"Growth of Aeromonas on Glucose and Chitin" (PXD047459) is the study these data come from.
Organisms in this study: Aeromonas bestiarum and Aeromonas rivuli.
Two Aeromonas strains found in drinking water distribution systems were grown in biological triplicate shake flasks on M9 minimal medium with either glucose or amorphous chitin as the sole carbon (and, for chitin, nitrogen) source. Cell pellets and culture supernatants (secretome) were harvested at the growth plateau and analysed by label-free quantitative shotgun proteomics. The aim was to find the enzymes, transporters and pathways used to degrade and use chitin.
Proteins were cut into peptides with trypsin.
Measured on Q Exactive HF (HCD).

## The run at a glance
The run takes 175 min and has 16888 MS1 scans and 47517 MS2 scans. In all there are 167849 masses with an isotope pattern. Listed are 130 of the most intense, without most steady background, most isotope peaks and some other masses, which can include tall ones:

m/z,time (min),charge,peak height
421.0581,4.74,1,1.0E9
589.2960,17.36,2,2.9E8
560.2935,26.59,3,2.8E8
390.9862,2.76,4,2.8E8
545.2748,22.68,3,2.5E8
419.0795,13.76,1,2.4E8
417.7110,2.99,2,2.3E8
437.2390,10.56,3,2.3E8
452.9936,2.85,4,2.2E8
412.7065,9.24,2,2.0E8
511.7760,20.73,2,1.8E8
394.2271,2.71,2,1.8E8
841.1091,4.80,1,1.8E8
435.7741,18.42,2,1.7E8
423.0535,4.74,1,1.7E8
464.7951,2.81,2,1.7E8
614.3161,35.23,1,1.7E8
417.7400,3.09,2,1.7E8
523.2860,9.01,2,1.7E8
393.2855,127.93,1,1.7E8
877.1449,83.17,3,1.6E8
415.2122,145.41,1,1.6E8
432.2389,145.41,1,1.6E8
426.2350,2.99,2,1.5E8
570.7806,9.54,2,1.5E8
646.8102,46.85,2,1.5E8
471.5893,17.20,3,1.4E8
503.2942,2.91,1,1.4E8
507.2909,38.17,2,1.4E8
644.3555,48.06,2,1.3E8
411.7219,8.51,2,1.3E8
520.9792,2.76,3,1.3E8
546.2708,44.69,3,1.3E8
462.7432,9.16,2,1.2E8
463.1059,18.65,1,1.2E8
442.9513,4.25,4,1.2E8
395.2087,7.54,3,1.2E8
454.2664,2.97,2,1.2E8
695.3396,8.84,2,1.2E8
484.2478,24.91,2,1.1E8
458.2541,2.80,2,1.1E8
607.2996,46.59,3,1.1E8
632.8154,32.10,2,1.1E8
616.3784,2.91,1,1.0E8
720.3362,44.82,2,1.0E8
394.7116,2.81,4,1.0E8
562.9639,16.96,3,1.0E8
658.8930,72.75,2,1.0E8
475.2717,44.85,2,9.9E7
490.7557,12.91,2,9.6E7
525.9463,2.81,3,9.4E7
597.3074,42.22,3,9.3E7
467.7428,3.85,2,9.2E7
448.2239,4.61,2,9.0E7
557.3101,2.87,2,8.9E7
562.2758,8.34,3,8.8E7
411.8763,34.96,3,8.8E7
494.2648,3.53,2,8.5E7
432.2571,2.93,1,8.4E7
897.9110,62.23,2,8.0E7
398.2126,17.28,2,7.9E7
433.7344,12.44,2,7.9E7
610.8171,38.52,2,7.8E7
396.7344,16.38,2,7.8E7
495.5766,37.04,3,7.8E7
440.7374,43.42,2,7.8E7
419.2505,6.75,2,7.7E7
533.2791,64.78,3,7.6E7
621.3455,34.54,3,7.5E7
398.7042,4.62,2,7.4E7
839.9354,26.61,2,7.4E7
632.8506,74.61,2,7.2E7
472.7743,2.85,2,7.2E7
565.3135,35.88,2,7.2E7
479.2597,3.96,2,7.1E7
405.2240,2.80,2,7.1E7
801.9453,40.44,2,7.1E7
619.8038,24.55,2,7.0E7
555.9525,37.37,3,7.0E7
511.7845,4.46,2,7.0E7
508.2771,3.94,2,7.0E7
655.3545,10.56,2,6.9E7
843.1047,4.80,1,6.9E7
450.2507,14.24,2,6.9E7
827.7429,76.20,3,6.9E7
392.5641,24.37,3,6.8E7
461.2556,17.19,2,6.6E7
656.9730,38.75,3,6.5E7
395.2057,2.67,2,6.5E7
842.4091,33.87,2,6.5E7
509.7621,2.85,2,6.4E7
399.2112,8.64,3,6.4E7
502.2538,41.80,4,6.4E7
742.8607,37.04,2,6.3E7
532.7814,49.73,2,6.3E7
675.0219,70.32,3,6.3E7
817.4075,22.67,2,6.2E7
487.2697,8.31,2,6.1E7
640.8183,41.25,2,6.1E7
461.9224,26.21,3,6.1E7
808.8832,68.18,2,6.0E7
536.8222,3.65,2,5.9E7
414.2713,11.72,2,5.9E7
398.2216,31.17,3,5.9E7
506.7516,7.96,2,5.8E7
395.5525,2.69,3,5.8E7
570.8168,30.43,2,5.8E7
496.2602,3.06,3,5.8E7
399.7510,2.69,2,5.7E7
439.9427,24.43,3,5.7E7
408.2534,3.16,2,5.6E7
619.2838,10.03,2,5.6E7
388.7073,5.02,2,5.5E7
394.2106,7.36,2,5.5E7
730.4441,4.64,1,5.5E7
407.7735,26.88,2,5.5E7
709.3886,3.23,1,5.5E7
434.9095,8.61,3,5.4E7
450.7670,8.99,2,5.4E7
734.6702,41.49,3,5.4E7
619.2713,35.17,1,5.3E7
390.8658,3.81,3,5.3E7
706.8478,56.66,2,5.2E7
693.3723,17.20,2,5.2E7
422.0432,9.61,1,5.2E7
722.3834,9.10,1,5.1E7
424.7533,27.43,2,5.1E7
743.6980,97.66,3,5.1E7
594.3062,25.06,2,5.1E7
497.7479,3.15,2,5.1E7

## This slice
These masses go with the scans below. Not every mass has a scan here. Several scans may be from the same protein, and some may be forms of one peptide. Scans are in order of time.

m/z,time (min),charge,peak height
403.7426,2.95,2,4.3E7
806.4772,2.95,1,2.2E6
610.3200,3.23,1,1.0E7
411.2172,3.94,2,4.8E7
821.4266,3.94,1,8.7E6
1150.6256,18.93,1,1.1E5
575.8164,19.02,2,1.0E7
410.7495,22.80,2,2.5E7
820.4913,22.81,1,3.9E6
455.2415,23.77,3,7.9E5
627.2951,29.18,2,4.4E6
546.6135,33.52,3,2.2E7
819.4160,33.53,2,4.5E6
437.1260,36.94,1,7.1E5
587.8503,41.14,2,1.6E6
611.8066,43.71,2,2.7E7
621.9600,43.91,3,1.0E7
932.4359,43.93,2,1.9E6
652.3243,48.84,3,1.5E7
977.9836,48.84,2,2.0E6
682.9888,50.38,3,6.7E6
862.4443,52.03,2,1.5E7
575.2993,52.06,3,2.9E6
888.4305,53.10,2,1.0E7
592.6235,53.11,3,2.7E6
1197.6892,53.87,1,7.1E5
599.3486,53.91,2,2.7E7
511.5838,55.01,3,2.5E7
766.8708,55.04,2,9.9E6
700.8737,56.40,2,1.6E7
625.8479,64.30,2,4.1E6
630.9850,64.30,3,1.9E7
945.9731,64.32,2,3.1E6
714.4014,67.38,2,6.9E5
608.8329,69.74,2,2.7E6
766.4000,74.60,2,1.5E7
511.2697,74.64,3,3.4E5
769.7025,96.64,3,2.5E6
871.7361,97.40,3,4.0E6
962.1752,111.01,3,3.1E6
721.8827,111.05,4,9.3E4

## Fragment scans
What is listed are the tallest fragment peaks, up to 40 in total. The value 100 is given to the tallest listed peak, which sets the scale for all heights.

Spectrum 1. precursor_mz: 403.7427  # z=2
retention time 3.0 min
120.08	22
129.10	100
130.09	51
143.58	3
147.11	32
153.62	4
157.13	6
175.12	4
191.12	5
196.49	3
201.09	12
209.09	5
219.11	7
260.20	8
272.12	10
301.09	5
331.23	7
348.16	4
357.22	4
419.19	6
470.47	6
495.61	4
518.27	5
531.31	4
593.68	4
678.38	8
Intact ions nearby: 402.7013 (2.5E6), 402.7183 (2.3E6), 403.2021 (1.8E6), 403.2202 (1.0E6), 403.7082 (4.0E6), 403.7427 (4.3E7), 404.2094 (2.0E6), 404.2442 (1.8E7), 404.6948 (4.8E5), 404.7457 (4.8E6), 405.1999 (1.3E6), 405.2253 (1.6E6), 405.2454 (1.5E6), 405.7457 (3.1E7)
Identified fragments: y1 +K at 147.11; y2 +I at 260.20; y3 +A at 331.23; y5 +AE at 531.31; y6 +F at 678.38; y1-H2O at 129.10; y1-NH3 at 130.09; int FA-CO at 191.12; int AE at 201.09; int FA at 219.11; int AEA at 272.12; int FAEA at 419.19; Imm-F at 120.08
Peptide call: KFAEAIK (prob. 0.99)

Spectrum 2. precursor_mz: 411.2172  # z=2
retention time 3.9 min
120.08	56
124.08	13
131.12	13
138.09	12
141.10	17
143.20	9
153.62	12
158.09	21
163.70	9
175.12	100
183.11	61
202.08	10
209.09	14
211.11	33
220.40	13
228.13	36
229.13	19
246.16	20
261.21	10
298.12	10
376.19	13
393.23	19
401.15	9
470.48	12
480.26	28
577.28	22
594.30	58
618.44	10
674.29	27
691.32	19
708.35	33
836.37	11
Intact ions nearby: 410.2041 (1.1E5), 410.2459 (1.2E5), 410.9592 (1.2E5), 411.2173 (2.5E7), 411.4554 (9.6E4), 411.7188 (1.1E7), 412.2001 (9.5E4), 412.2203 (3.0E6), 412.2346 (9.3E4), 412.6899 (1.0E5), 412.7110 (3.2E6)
Identified fragments: y1 +R at 175.12; y2 +A at 246.16; y3 +F at 393.23; y4 +S at 480.26; y5 +N at 594.30; y6 +N at 708.35; b2 +IN at 228.13; y1-NH3 at 158.09; y2-NH3 at 229.13; y3-NH3 at 376.19; y5-NH3 at 577.28; y6-NH3 at 691.32; b2-NH3 at 211.11; int NS at 202.08; Imm-F at 120.08
Peptide call: INNSFAR (prob. 0.98)

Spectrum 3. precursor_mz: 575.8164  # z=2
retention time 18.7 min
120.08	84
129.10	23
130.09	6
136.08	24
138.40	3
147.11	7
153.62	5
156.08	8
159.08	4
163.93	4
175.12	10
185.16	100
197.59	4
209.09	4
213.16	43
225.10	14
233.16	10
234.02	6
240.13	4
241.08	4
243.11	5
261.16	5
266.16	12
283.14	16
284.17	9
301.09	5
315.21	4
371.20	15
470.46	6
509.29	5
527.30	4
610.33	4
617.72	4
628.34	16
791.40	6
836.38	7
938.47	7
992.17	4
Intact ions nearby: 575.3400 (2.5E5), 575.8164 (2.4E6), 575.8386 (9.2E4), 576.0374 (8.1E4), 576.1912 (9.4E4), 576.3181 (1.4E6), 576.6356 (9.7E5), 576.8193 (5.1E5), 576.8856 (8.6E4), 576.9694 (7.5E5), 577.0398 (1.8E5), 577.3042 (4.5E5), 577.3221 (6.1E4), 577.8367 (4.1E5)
Identified fragments: y1 +K at 147.11; y2 +H at 284.17; y3 +S at 371.20; y5 +GV at 527.30; y6 +T at 628.34; y7 +Y at 791.40; y8 +F at 938.47; b2 +VL at 213.16; y1-H2O at 129.10; y1-NH3 at 130.09; y2-H2O at 266.16; y6-H2O at 610.33; a2 at 185.16; int TG at 159.08; int SH at 225.10; int LF-CO at 233.16; int LF at 261.16; Imm-F at 120.08; Imm-Y at 136.08
Peptide call: VLFYTGVSHK (prob. 0.99)

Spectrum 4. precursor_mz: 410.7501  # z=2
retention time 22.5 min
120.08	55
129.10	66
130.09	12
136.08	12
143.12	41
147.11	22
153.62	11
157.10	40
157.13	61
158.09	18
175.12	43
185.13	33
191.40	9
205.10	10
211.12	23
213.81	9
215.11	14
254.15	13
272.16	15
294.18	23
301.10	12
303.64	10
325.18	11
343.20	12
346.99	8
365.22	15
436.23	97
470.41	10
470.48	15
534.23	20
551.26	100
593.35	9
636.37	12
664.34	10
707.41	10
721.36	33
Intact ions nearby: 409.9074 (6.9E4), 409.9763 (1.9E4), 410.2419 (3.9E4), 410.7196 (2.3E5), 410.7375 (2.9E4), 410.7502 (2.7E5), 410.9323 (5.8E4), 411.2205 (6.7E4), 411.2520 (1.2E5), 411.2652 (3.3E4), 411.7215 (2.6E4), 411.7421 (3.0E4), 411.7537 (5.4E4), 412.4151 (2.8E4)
Identified fragments: y1 +K at 147.11; y2 +F at 294.18; y3 +A at 365.22; y6 +ASL at 636.37; y7 +A at 707.41; b2 +IA at 185.13; b4 +AS at 343.20; y1-H2O at 129.10; y1-NH3 at 130.09; b4-H2O at 325.18; a2 at 157.13; int ASL-H2O at 254.15; int ASL at 272.16; Imm-F at 120.08
Peptide call: IAASLAFK (prob. 0.99)

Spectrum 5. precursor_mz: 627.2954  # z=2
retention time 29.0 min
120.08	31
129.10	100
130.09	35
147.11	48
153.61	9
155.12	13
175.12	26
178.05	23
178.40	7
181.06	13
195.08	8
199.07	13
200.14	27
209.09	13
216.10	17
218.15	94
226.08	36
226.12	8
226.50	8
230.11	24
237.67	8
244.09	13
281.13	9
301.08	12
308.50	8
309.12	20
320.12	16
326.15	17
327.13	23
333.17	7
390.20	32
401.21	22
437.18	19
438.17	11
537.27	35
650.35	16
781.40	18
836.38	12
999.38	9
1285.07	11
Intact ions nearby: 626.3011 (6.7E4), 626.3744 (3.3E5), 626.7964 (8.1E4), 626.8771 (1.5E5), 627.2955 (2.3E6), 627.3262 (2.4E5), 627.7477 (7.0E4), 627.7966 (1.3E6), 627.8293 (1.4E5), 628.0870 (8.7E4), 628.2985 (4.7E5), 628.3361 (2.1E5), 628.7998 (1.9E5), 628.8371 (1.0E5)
Identified fragments: y1 +K at 147.11; y2 +A at 218.15; y3 +D at 333.17; y4 +G at 390.20; y5 +F at 537.27; y6 +L at 650.35; y7 +M at 781.40; b2 +EN at 244.09; y1-H2O at 129.10; y1-NH3 at 130.09; y2-H2O at 200.14; b2-H2O at 226.08; b3-H2O at 327.13; a2 at 216.10; int TQ at 230.11; int FGD at 320.12; Imm-F at 120.08
Peptide call: ENTQMLFGDAK (prob. 0.99)

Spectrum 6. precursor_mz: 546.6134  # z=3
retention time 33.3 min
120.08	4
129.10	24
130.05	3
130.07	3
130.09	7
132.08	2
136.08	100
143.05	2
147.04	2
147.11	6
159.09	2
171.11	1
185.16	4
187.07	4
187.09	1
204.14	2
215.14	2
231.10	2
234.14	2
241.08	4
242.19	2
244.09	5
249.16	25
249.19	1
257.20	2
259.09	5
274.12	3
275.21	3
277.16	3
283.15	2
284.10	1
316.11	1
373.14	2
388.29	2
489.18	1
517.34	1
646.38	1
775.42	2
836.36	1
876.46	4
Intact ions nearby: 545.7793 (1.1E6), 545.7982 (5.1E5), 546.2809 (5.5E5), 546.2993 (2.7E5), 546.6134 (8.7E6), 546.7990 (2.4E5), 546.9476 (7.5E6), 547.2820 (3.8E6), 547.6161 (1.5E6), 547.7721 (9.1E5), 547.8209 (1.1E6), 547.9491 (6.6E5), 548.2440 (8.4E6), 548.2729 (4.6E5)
Identified fragments: y1 +K at 147.11; y2 +K at 275.21; y3 +I at 388.29; y4 +E at 517.34; y5 +E at 646.38; y6 +E at 775.42; y7 +T at 876.46; b2 +YL at 277.16; y1-H2O at 129.10; y1-NH3 at 130.09; y2-H2O at 257.20; a2 at 249.16; int LG at 171.11; int GE at 187.07; int LT at 215.14; int TE at 231.10; int EE-H2O at 241.08; int IK at 242.19; int GGE at 244.09; int EE at 259.09; int GEE at 316.11; int GGEE at 373.14; int TEEE at 489.18; Imm-Y at 136.08
Peptide call: YLGGEELTEEEIKK (prob. 0.99)

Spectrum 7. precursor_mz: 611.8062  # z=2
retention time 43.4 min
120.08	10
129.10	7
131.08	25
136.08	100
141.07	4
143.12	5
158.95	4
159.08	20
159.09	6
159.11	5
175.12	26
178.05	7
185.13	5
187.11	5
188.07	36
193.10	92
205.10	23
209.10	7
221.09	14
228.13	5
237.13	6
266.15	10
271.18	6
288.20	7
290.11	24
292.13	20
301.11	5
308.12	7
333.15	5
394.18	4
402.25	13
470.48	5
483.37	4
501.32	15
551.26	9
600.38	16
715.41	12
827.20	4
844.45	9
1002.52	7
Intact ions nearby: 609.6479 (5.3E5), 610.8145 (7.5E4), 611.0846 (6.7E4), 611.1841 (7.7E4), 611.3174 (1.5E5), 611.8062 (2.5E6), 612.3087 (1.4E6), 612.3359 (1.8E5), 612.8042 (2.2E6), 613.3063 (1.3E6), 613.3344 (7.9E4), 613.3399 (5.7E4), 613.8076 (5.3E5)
Identified fragments: y1 +R at 175.12; y2 +L at 288.20; y3 +N at 402.25; y4 +V at 501.32; y5 +V at 600.38; y6 +D at 715.41; y7 +E at 844.45; y9 +SA at 1002.52; b2 +GY at 221.09; b3 +S at 308.12; y2-NH3 at 271.18; b3-H2O at 290.11; a2 at 193.10; int SA-CO at 131.08; int SA-H2O at 141.07; int SA at 159.08; int NL at 228.13; Imm-Y at 136.08
Peptide call: GYSAEDVVNLR (prob. 0.99)

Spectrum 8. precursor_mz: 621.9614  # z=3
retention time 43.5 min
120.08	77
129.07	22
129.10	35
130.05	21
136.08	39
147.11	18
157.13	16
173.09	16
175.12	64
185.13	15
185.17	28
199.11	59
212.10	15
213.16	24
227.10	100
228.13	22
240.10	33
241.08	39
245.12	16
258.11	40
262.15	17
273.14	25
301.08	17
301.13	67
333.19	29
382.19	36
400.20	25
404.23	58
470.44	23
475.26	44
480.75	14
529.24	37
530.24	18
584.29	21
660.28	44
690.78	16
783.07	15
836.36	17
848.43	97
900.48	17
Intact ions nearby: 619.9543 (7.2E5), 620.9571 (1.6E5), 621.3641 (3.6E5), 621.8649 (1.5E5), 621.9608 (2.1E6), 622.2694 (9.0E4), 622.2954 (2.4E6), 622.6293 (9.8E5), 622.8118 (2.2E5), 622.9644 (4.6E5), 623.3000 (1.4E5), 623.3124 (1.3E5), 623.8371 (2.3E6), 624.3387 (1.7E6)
Identified fragments: y1 +R at 175.12; y2 +S at 262.15; y3 +A at 333.19; y4 +A at 404.23; y5 +A at 475.26; y8 +PEF at 848.43; b2 +HY at 301.13; b3 +V at 400.20; b4 +E at 529.24; b5 +M at 660.28; y2-NH3 at 245.12; b3-H2O at 382.19; a2 at 273.14; int EP-CO at 199.11; int EP at 227.10; int VQ at 228.13; int QE-H2O at 240.10; int QE at 258.11; Imm-F at 120.08; Imm-Y at 136.08
Peptide call: HYVEMVQEPEFAAASR (prob. 0.99)

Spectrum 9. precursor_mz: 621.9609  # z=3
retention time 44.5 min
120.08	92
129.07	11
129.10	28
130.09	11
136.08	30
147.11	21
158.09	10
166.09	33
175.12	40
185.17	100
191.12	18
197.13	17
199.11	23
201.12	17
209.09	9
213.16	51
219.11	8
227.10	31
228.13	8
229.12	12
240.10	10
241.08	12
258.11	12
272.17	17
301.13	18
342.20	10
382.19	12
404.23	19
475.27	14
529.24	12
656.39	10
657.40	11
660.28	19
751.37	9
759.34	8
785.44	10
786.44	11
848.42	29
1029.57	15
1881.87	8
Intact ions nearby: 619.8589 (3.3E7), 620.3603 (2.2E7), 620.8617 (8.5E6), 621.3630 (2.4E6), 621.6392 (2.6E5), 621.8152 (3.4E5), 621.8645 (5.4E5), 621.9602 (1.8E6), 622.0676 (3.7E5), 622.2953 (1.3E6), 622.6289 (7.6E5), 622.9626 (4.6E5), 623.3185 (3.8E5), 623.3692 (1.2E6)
The same precursor as scan 8. Recurring here: that scan's b2, b4, b5, y1, y4, y5 and y8.
Identified fragments: y1 +R at 175.12; y4 +AAS at 404.23; y5 +A at 475.27; y7 +EF at 751.37; y8 +P at 848.42; b2 +HY at 301.13; b4 +VE at 529.24; b5 +M at 660.28; b6 +V at 759.34; y1-NH3 at 158.09; b3-H2O at 382.19; Imm-F at 120.08; Imm-Y at 136.08
Peptide call: HYVEMVQEPEFAAASR (prob. 0.99)

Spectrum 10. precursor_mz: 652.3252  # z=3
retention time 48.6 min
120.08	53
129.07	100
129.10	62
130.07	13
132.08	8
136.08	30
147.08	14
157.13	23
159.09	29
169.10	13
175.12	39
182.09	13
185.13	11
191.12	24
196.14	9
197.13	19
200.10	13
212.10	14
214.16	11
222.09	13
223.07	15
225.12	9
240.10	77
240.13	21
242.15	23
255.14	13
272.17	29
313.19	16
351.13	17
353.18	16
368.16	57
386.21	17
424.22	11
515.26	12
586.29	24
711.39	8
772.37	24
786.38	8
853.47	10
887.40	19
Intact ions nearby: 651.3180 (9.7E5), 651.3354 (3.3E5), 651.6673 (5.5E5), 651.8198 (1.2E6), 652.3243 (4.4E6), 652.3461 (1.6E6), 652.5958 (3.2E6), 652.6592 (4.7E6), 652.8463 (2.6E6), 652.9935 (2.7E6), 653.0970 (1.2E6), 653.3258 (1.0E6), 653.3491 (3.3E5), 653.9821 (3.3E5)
Identified fragments: y1 +R at 175.12; y2 +P at 272.17; y3 +N at 386.21; y4 +E at 515.26; y5 +A at 586.29; y6 +W at 772.37; y7 +D at 887.40; y2-NH3 at 255.14; b2-H2O at 240.10; b3-H2O at 368.16; int IQA at 313.19; Imm-W at 159.09
Peptide call: EQQIQAIEKDWAENPR (prob. 0.90)

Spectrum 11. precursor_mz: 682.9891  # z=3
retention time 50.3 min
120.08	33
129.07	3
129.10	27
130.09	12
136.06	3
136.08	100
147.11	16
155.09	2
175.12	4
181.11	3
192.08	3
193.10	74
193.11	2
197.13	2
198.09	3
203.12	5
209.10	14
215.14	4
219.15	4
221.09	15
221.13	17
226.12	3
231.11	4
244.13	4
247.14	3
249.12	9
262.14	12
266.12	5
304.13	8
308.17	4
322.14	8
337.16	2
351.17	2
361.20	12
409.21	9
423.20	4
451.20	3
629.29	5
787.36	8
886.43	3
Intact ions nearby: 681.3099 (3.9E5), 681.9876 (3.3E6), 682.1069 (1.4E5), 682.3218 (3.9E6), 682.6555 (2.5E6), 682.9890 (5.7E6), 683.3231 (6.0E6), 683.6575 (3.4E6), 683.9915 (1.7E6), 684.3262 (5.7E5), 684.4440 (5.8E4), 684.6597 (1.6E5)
Identified fragments: y1 +K at 147.11; y2 +D at 262.14; y3 +F at 409.21; y5 +GY at 629.29; y7 +GT at 787.36; y8 +V at 886.43; b2 +GY at 221.09; b3 +T at 322.14; y1-H2O at 129.10; y1-NH3 at 130.09; y2-H2O at 244.13; b3-H2O at 304.13; b4-H2O at 451.20; a2 at 193.10; int AH-CO at 181.11; int AH at 209.10; int FV-CO at 219.15; int TF-CO at 221.13; int TF-H2O at 231.11; int FV at 247.14; int TF at 249.12; int HQ at 266.12; int VAH at 308.17; int AHQ at 337.16; Imm-F at 120.08; Imm-Y at 136.08
Peptide call: GYTFVAHQQEVGTGYFDK (prob. 0.90)

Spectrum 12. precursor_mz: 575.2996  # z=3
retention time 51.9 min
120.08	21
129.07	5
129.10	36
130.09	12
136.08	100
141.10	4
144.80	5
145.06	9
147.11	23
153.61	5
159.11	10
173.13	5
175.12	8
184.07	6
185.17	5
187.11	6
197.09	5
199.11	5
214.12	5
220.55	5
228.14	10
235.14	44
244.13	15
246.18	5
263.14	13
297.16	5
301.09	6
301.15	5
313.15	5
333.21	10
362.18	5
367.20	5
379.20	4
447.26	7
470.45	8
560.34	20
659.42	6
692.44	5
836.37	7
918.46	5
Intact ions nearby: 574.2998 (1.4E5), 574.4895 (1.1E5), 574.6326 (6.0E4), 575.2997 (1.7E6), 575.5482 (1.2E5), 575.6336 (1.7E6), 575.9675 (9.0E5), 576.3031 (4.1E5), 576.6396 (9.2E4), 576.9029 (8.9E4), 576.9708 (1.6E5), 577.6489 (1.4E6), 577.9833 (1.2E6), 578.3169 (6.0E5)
Identified fragments: y1 +K at 147.11; y2 +V at 246.18; y3 +S at 333.21; y4 +N at 447.26; y5 +L at 560.34; y6 +V at 659.42; b2 +VY at 263.14; y1-H2O at 129.10; y1-NH3 at 130.09; a2 at 235.14; int SG at 145.06; int SV-CO at 159.11; int SV at 187.11; int VN at 214.12; int LN at 228.14; int SGV at 244.13; int VNS at 301.15; Imm-Y at 136.08
Peptide call: VYSGVVNSGDSVLNSVK (prob. 0.90)

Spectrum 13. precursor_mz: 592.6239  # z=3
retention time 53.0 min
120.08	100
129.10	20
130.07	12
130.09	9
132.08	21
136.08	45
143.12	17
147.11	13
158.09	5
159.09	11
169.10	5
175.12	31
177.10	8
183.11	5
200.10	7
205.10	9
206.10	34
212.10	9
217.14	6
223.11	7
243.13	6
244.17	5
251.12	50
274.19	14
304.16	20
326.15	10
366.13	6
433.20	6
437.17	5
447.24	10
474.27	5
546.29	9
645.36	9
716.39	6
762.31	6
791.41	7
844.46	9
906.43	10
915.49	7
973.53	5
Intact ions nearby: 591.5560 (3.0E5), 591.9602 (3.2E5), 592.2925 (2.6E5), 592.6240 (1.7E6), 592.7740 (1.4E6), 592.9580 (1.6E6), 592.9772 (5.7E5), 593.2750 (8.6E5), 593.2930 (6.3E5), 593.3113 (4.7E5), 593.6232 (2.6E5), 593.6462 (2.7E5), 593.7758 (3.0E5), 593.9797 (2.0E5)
Identified fragments: y1 +R at 175.12; y2 +E at 304.16; y3 +E at 433.20; y4 +I at 546.29; y5 +V at 645.36; y6 +A at 716.39; y7 +Q at 844.46; y8 +A at 915.49; b3 +YSD at 366.13; b4 +A at 437.17; b7 +PNN at 762.31; y1-NH3 at 158.09; a2 at 223.11; int PNN at 326.15; Imm-Y at 136.08
Peptide call: YSDAPNNVAQAVIEER (prob. 0.99)

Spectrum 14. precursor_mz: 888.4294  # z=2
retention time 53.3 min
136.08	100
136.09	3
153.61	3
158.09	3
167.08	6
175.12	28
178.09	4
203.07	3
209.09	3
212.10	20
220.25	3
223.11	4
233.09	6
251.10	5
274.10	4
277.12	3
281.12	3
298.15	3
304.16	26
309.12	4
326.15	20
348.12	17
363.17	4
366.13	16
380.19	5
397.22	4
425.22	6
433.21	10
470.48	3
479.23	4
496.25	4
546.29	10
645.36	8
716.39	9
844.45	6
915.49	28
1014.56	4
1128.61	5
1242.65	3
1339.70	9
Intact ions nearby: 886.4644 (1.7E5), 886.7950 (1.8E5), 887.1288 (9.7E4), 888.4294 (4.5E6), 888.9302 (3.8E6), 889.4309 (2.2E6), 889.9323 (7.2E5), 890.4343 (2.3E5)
Same neutral mass as scan 13, in a different charge state and at about the same time. The peaks in common include that scan's y1, y2, y3, y4, y5, y6, y7 and y8.
Identified fragments: y1 +R at 175.12; y2 +E at 304.16; y3 +E at 433.21; y4 +I at 546.29; y5 +V at 645.36; y6 +A at 716.39; y7 +Q at 844.45; y8 +A at 915.49; y9 +V at 1014.56; y10 +N at 1128.61; y11 +N at 1242.65; y12 +P at 1339.70; b2 +YS at 251.10; b3 +D at 366.13; y1-NH3 at 158.09; b2-H2O at 233.09; b3-H2O at 348.12; a2 at 223.11; int SD at 203.07; int PN at 212.10; int SDA at 274.10; int PNN at 326.15; int PNNV at 425.22; int PNNVA at 496.25; Imm-Y at 136.08
Peptide call: YSDAPNNVAQAVIEER (prob. 0.99)

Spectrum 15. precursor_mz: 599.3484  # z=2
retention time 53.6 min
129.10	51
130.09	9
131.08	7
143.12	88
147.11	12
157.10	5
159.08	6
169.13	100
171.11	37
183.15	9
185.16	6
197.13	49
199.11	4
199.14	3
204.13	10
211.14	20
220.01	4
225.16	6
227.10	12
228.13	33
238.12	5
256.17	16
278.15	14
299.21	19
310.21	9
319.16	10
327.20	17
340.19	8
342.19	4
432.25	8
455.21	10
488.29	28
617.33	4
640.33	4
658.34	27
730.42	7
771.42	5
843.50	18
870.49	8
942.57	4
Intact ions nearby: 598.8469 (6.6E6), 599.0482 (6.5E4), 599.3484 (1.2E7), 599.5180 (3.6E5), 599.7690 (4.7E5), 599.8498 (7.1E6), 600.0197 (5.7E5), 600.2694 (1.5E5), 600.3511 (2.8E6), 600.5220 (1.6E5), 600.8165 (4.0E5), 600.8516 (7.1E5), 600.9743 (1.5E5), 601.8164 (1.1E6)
Identified fragments: y1 +K at 147.11; y2 +M at 278.15; y4 +PI at 488.29; y5 +E at 617.33; y6 +L at 730.42; y7 +L at 843.50; y8 +V at 942.57; b2 +AS at 159.08; y1-H2O at 129.10; y1-NH3 at 130.09; b3-H2O at 238.12; a2 at 131.08; a3 at 228.13; int PVL at 310.21; int LEP at 340.19; int PIM at 342.19
Peptide call: ASPVLLEPIMK (prob. 0.99)

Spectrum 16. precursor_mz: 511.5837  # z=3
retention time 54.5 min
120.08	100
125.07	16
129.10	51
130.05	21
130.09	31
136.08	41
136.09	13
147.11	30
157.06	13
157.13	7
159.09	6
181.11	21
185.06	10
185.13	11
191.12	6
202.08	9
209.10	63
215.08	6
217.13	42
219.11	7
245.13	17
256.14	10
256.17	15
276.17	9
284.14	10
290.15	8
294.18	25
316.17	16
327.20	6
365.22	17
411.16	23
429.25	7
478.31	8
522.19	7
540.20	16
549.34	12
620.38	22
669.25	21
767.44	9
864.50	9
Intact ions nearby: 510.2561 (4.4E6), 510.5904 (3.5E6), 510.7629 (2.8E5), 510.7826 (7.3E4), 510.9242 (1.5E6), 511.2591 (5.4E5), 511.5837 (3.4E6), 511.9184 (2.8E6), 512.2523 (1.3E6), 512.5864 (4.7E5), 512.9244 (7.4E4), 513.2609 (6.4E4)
Identified fragments: y1 +K at 147.11; y2 +F at 294.18; y3 +A at 365.22; y4 +L at 478.31; y5 +A at 549.34; y6 +A at 620.38; y7 +F at 767.44; y8 +P at 864.50; b2 +HA at 209.10; b4 +SD at 411.16; b5 +E at 540.20; b6 +E at 669.25; y1-H2O at 129.10; y1-NH3 at 130.09; y2-H2O at 276.17; b5-H2O at 522.19; a2 at 181.11; int AL-CO at 157.13; int AL at 185.13; int FA-CO at 191.12; int PF-CO at 217.13; int FA at 219.11; int PF at 245.13; int AAL at 256.17; int FAA at 290.15; int PFA at 316.17; int AALA at 327.20; Imm-F at 120.08
Peptide call: HASDEEPFAALAFK (prob. 0.99)

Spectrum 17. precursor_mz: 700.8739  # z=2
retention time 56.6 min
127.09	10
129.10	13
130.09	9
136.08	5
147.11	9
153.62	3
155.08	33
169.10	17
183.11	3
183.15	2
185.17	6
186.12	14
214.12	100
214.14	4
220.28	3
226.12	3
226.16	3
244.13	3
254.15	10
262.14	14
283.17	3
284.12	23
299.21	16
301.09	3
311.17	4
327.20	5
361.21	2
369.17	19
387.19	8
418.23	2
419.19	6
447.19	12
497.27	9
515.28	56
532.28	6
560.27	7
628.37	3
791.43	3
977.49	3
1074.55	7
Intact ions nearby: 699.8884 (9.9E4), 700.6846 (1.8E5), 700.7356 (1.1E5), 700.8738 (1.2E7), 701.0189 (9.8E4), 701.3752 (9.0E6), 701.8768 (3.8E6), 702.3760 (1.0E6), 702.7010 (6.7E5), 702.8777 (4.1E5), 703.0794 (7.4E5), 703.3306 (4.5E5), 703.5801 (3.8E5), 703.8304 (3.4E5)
Identified fragments: y1 +K at 147.11; y2 +D at 262.14; y3 +V at 361.21; y4 +G at 418.23; y5 +P at 515.28; y6 +I at 628.37; y7 +Y at 791.43; y9 +GE at 977.49; y10 +P at 1074.55; b3 +GGV at 214.12; b4 +I at 327.20; y1-H2O at 129.10; y1-NH3 at 130.09; y2-H2O at 244.13; y5-H2O at 497.27; a3 at 186.12; a4 at 299.21; int PG-CO at 127.09; int PG at 155.08; int PGV at 254.15; int PGE at 284.12; int PGVD at 369.17; int PGEY at 447.19; int PGEYI at 560.27; Imm-Y at 136.08
Peptide call: GGVIPGEYIPGVDK (prob. 0.99)

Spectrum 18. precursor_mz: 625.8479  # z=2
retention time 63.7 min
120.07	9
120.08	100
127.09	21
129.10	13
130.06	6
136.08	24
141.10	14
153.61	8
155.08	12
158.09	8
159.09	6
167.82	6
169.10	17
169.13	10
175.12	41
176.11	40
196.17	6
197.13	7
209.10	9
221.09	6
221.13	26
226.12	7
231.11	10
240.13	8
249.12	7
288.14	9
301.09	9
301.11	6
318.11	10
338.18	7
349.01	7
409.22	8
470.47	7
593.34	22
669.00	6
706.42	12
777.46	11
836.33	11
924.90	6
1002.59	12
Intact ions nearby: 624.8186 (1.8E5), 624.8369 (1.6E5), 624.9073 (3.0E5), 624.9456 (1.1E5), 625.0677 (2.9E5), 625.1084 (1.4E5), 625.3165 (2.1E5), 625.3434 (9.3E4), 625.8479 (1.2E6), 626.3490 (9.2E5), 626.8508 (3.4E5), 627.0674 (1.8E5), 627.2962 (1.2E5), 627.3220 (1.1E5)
Identified fragments: y1 +R at 175.12; y2 +Y at 338.18; y3 +A at 409.22; y5 +AL at 593.34; y6 +L at 706.42; y7 +A at 777.46; y10 +GPA at 1002.59; b2 +FT at 249.12; y1-NH3 at 158.09; b2-H2O at 231.11; b3-H2O at 288.14; a2 at 221.13; int GP-CO at 127.09; int PA-CO at 141.10; int GP at 155.08; int PA at 169.10; int GPA at 226.12; int PAA at 240.13; Imm-F at 120.08; Imm-Y at 136.08
Peptide call: FTGPAALALAYR (prob. 0.99)

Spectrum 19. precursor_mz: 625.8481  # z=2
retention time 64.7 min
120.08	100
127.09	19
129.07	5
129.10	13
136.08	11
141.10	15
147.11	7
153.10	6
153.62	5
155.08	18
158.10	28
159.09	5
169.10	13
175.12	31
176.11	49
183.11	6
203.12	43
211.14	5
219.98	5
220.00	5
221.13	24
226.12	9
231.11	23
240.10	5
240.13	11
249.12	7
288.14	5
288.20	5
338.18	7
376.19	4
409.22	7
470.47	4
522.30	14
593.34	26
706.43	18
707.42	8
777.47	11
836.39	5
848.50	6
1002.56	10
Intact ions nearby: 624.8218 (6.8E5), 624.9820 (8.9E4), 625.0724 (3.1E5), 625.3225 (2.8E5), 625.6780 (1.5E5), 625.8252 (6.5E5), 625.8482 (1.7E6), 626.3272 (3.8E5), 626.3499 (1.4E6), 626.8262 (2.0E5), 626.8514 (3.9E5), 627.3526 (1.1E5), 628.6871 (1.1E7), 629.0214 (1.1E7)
Same precursor as scan 18. Recurring here: scan 18's b2, y1, y2, y3, y5, y6 and y7.
Identified fragments: y1 +R at 175.12; y2 +Y at 338.18; y3 +A at 409.22; y4 +L at 522.30; y5 +A at 593.34; y6 +L at 706.43; y7 +A at 777.47; y8 +A at 848.50; y10 +GP at 1002.56; b2 +FT at 249.12; b2-H2O at 231.11; b3-H2O at 288.14; a2 at 221.13; int GP-CO at 127.09; int PA-CO at 141.10; int GP at 155.08; int PA at 169.10; int GPA at 226.12; int PAA at 240.13; Imm-F at 120.08; Imm-Y at 136.08
Peptide call: FTGPAALALAYR (prob. 0.99)

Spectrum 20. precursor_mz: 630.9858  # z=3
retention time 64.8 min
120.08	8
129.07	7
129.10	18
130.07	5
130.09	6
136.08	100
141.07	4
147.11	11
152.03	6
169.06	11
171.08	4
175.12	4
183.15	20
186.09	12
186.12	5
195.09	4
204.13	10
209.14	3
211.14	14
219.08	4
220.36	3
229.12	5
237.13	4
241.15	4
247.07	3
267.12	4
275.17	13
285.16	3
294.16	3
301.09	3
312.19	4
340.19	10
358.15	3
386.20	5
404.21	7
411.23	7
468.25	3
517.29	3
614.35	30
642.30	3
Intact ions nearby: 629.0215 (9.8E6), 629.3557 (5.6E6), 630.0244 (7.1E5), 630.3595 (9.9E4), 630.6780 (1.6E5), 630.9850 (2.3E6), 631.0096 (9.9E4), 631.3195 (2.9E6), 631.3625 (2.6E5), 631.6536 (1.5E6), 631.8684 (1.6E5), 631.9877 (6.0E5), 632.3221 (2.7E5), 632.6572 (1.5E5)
Identified fragments: y1 +K at 147.11; y2 +G at 204.13; y3 +A at 275.17; y4 +E at 404.21; y5 +L at 517.29; y6 +P at 614.35; b2 +GQ at 186.09; b6 at 642.30; y1-H2O at 129.10; y1-NH3 at 130.09; y2-H2O at 186.12; y4-H2O at 386.20; b2-NH3 at 169.06; int AG at 129.07; int PL-CO at 183.15; int GH at 195.09; int HV-CO at 209.14; int PL at 211.14; int DM-CO at 219.08; int ID at 229.12; int HV at 237.13; int DM at 247.07; int GHV at 294.16; int PLE at 340.19; int YGH at 358.15; int PLEA at 411.23; int PLEAG at 468.25; Imm-Y at 136.08
Peptide call: GQYGHVIIDMYPLEAGK (prob. 0.99)

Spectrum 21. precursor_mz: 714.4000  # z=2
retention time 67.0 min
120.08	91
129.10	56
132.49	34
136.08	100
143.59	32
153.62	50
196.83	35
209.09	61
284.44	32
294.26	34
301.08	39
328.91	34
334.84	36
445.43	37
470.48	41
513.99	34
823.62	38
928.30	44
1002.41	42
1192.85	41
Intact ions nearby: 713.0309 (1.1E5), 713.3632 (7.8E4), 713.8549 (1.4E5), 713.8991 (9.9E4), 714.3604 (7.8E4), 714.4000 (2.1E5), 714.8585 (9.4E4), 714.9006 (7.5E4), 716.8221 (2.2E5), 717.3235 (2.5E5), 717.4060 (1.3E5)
Identified fragments: no assignments
Peptide call: no reliable match

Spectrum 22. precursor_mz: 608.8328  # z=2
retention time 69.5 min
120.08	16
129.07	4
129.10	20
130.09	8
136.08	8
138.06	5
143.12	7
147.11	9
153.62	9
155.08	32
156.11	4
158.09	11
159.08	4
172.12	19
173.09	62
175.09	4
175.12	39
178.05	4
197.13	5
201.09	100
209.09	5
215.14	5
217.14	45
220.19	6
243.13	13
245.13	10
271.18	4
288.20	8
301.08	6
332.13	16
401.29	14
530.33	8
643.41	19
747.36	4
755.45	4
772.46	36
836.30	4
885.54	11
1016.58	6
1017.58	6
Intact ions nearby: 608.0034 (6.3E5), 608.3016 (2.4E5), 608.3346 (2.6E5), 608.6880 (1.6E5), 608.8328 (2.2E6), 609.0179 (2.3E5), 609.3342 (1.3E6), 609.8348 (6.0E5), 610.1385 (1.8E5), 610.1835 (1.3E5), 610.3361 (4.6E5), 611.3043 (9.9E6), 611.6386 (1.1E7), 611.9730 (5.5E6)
Identified fragments: y1 +R at 175.12; y2 +L at 288.20; y3 +I at 401.29; y4 +E at 530.33; y5 +I at 643.41; y6 +E at 772.46; y7 +I at 885.54; y8 +M at 1016.58; b2 +AE at 201.09; b3 +M at 332.13; y1-NH3 at 158.09; y2-NH3 at 271.18; a2 at 173.09; int IE-CO at 215.14; int MI-CO at 217.14; int IE at 243.13; int MI at 245.13; y8+i at 1017.58
Peptide call: AEMIEIEILR (prob. 0.99)

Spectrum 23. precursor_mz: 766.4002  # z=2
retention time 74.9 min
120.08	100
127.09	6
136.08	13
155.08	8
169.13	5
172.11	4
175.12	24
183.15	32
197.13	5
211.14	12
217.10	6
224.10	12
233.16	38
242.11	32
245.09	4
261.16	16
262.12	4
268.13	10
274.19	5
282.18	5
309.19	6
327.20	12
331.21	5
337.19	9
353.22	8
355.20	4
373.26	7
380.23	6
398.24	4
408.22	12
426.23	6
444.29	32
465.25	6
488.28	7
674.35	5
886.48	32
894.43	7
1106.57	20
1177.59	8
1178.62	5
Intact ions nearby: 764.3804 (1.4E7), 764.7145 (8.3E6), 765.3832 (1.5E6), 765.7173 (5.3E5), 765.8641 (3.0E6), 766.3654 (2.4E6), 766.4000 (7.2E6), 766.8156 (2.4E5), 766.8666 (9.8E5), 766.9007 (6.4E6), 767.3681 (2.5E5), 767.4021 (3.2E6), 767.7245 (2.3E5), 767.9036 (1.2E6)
Identified fragments: y1 +R at 175.12; y2 +V at 274.19; y3 +G at 331.21; y4 +L at 444.29; y8 at 886.48; y10 +GY at 1106.57; y11 +A at 1177.59; b3 +SGP at 242.11; b4 +L at 355.20; b5 +A at 426.23; b3-H2O at 224.10; b4-H2O at 337.19; b5-H2O at 408.22; b6-H2O at 465.25; a4 at 327.20; a5 at 398.24; int GP-CO at 127.09; int GP at 155.08; int PV-CO at 169.13; int PL-CO at 183.15; int PV at 197.13; int PL at 211.14; int PLA at 282.18; Imm-Y at 136.08
Peptide call: SGPLAGYPVMDLGVR (prob. 0.99)

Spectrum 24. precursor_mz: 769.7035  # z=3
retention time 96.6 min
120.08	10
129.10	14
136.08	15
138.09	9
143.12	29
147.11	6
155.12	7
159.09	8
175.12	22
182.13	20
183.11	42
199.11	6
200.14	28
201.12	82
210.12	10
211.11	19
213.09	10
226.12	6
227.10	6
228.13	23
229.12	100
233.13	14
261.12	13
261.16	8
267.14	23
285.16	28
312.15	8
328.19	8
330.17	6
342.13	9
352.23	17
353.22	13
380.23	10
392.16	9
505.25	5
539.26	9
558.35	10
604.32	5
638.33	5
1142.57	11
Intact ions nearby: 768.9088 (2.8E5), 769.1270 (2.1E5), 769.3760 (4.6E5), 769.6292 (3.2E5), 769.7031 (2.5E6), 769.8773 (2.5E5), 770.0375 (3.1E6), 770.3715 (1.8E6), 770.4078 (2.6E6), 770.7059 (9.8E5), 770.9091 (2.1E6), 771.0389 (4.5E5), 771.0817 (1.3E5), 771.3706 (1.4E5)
Identified fragments: y1 +R at 175.12; y4 +LNR at 558.35; b2 +VE at 229.12; b3 +V at 328.19; b2-H2O at 211.11; a2 at 201.12; int VET-H2O at 312.15; int VET at 330.17; int PED at 342.13; Imm-Y at 136.08
Peptide call: VEVETPEDYMGDVIGDLNRR (prob. 0.60)

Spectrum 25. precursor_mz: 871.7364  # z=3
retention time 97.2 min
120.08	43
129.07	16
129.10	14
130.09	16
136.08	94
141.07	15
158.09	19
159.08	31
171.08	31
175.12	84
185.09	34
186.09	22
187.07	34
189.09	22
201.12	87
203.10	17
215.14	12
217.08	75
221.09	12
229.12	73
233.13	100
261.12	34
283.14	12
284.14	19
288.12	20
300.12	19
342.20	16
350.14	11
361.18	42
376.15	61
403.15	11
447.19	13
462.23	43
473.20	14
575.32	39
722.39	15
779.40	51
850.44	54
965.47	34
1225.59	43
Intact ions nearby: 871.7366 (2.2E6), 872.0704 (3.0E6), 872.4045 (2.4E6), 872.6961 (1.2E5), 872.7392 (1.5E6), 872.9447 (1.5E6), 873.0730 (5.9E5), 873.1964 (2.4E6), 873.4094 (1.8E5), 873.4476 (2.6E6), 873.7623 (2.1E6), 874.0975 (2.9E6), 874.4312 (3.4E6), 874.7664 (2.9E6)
Identified fragments: y1 +R at 175.12; y3 +GE at 361.18; y4 +T at 462.23; y5 +L at 575.32; y6 +F at 722.39; y7 +G at 779.40; y8 +A at 850.44; y9 +D at 965.47; y11 +PY at 1225.59; b2 +TD at 217.08; b3 +A at 288.12; b5 +NA at 473.20; y1-NH3 at 158.09; a2 at 189.09; int AG at 129.07; int TG-H2O at 141.07; int TG at 159.08; int TT-H2O at 185.09; int AN at 186.09; int DA at 187.07; int DL-CO at 201.12; int TT at 203.10; int LT at 215.14; int DL at 229.12; int PY-CO at 233.13; int PY at 261.12; int DLL at 342.20; int YDA at 350.14; int DPY at 376.15; int TDAD at 403.15; int ADPY at 447.19; Imm-F at 120.08; Imm-Y at 136.08
Peptide call: TDANAADLLTTDADPYDAGFLTGER (prob. 0.99)

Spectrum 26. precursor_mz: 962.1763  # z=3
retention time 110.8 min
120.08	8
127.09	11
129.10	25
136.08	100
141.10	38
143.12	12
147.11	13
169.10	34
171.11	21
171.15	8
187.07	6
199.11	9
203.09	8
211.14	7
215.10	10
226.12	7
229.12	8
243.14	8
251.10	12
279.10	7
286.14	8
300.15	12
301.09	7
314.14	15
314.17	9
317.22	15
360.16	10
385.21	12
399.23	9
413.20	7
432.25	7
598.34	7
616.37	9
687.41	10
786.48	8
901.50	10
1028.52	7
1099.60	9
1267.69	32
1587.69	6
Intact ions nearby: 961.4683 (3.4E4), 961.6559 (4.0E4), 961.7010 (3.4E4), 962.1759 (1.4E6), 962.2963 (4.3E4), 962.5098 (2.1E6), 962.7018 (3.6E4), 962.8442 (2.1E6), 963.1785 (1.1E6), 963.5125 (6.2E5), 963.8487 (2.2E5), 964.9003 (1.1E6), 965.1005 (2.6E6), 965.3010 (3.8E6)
Identified fragments: y1 +K at 147.11; y3 +GL at 317.22; y4 +D at 432.25; y6 +AI at 616.37; y7 +A at 687.41; y8 +V at 786.48; y9 +D at 901.50; y11 +PT at 1099.60; y13 +PA at 1267.69; b2 +NK at 243.14; b4 +GV at 399.23; b6 +QA at 598.34; b10 at 1028.52; y1-H2O at 129.10; b2-NH3 at 226.12; int PA-CO at 141.10; int AV-CO at 143.12; int PA at 169.10; int AV at 171.11; int DA at 187.07; int PT at 199.11; int AM at 203.09; int LP at 211.14; int VD at 215.10; int LD at 229.12; int DY-CO at 251.10; int DY at 279.10; int DAV at 286.14; int LDA at 300.15; int PTD at 314.14; int VVD at 314.17; int MLD at 360.16; int DAVV at 385.21; int PTDV at 413.20; Imm-Y at 136.08
Peptide call: NKGVQAMLDAVVDYLPAPTDVAAIDGLK (prob. 0.90)

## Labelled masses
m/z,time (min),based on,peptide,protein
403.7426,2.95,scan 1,KFAEAIK,aceA
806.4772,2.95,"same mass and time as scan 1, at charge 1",KFAEAIK,aceA
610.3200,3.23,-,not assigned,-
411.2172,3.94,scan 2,INNSFAR,aceA
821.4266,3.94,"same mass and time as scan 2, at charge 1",INNSFAR,aceA
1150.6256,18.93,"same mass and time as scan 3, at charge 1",VLFYTGVSHK,fusA
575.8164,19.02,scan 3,VLFYTGVSHK,fusA
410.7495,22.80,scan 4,IAASLAFK,fusA
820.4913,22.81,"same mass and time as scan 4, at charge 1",IAASLAFK,fusA
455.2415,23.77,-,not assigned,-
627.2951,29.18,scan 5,ENTQMLFGDAK,pntB
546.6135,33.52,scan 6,YLGGEELTEEEIKK,fusA
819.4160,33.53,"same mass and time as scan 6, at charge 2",YLGGEELTEEEIKK,fusA
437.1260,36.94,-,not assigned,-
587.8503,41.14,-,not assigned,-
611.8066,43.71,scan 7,GYSAEDVVNLR,aceA
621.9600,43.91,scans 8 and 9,HYVEMVQEPEFAAASR,aceA
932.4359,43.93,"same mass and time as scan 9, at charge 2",HYVEMVQEPEFAAASR,aceA
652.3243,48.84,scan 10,EQQIQAIEKDWAENPR,aceA
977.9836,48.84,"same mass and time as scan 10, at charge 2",EQQIQAIEKDWAENPR,aceA
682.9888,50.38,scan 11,GYTFVAHQQEVGTGYFDK,aceA
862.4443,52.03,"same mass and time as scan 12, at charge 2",VYSGVVNSGDSVLNSVK,fusA
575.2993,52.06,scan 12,VYSGVVNSGDSVLNSVK,fusA
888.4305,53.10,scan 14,YSDAPNNVAQAVIEER,fusA
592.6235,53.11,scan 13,YSDAPNNVAQAVIEER,fusA
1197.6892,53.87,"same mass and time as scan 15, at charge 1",ASPVLLEPIMK,fusA
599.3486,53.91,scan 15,ASPVLLEPIMK,fusA
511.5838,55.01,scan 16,HASDEEPFAALAFK,fusA
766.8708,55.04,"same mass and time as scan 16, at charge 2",HASDEEPFAALAFK,fusA
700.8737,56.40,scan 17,GGVIPGEYIPGVDK,fusA
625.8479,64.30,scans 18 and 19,FTGPAALALAYR,Succinate dehydrogenase iron-sulfur subunit (A0ABT7PWX7)
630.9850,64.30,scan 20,GQYGHVIIDMYPLEAGK,fusA
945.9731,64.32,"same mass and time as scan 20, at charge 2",GQYGHVIIDMYPLEAGK,fusA
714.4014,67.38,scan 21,not assigned,-
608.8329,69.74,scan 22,AEMIEIEILR,Succinate dehydrogenase iron-sulfur subunit (A0ABT7PWX7)
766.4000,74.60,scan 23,SGPLAGYPVMDLGVR,fusA
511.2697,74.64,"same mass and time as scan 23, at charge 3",SGPLAGYPVMDLGVR,fusA
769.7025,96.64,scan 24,VEVETPEDYMGDVIGDLNRR (uncertain),"fusA, if the peptide is right"
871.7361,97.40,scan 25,TDANAADLLTTDADPYDAGFLTGER,aceA
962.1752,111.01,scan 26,NKGVQAMLDAVVDYLPAPTDVAAIDGLK,fusA
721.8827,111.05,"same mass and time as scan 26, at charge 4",NKGVQAMLDAVVDYLPAPTDVAAIDGLK,fusA

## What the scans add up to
- Scans 1, 2, 7, 8, 9, 10, 11 and 25: 7 peptides of Isocitrate lyase (aceA, A0AAP4N0J0, Aeromonas bestiarum). These scans cover residues 6-21, 28-38, 126-132, 235-259, 302-308 and 379-412 of its 437 residues.
- Scans 3, 4, 6, 12, 13, 14, 15, 16, 17, 20, 23 and 26: 11 peptides of Elongation factor G (fusA, A0AAP4JDU1, Aeromonas bestiarum). These scans cover residues 30-39, 237-250, 272-299, 309-322, 337-353, 512-528, 538-551, 559-573, 591-598, 604-614 and 683-698 of its 701 residues. Scan 24 may belong here too.
- Scans 18, 19 and 22: 2 peptides of Succinate dehydrogenase iron-sulfur subunit (OB935_07030, A0ABT7PWX7, Aeromonas bestiarum). These scans cover residues 2-11 and 168-179 of its 244 residues.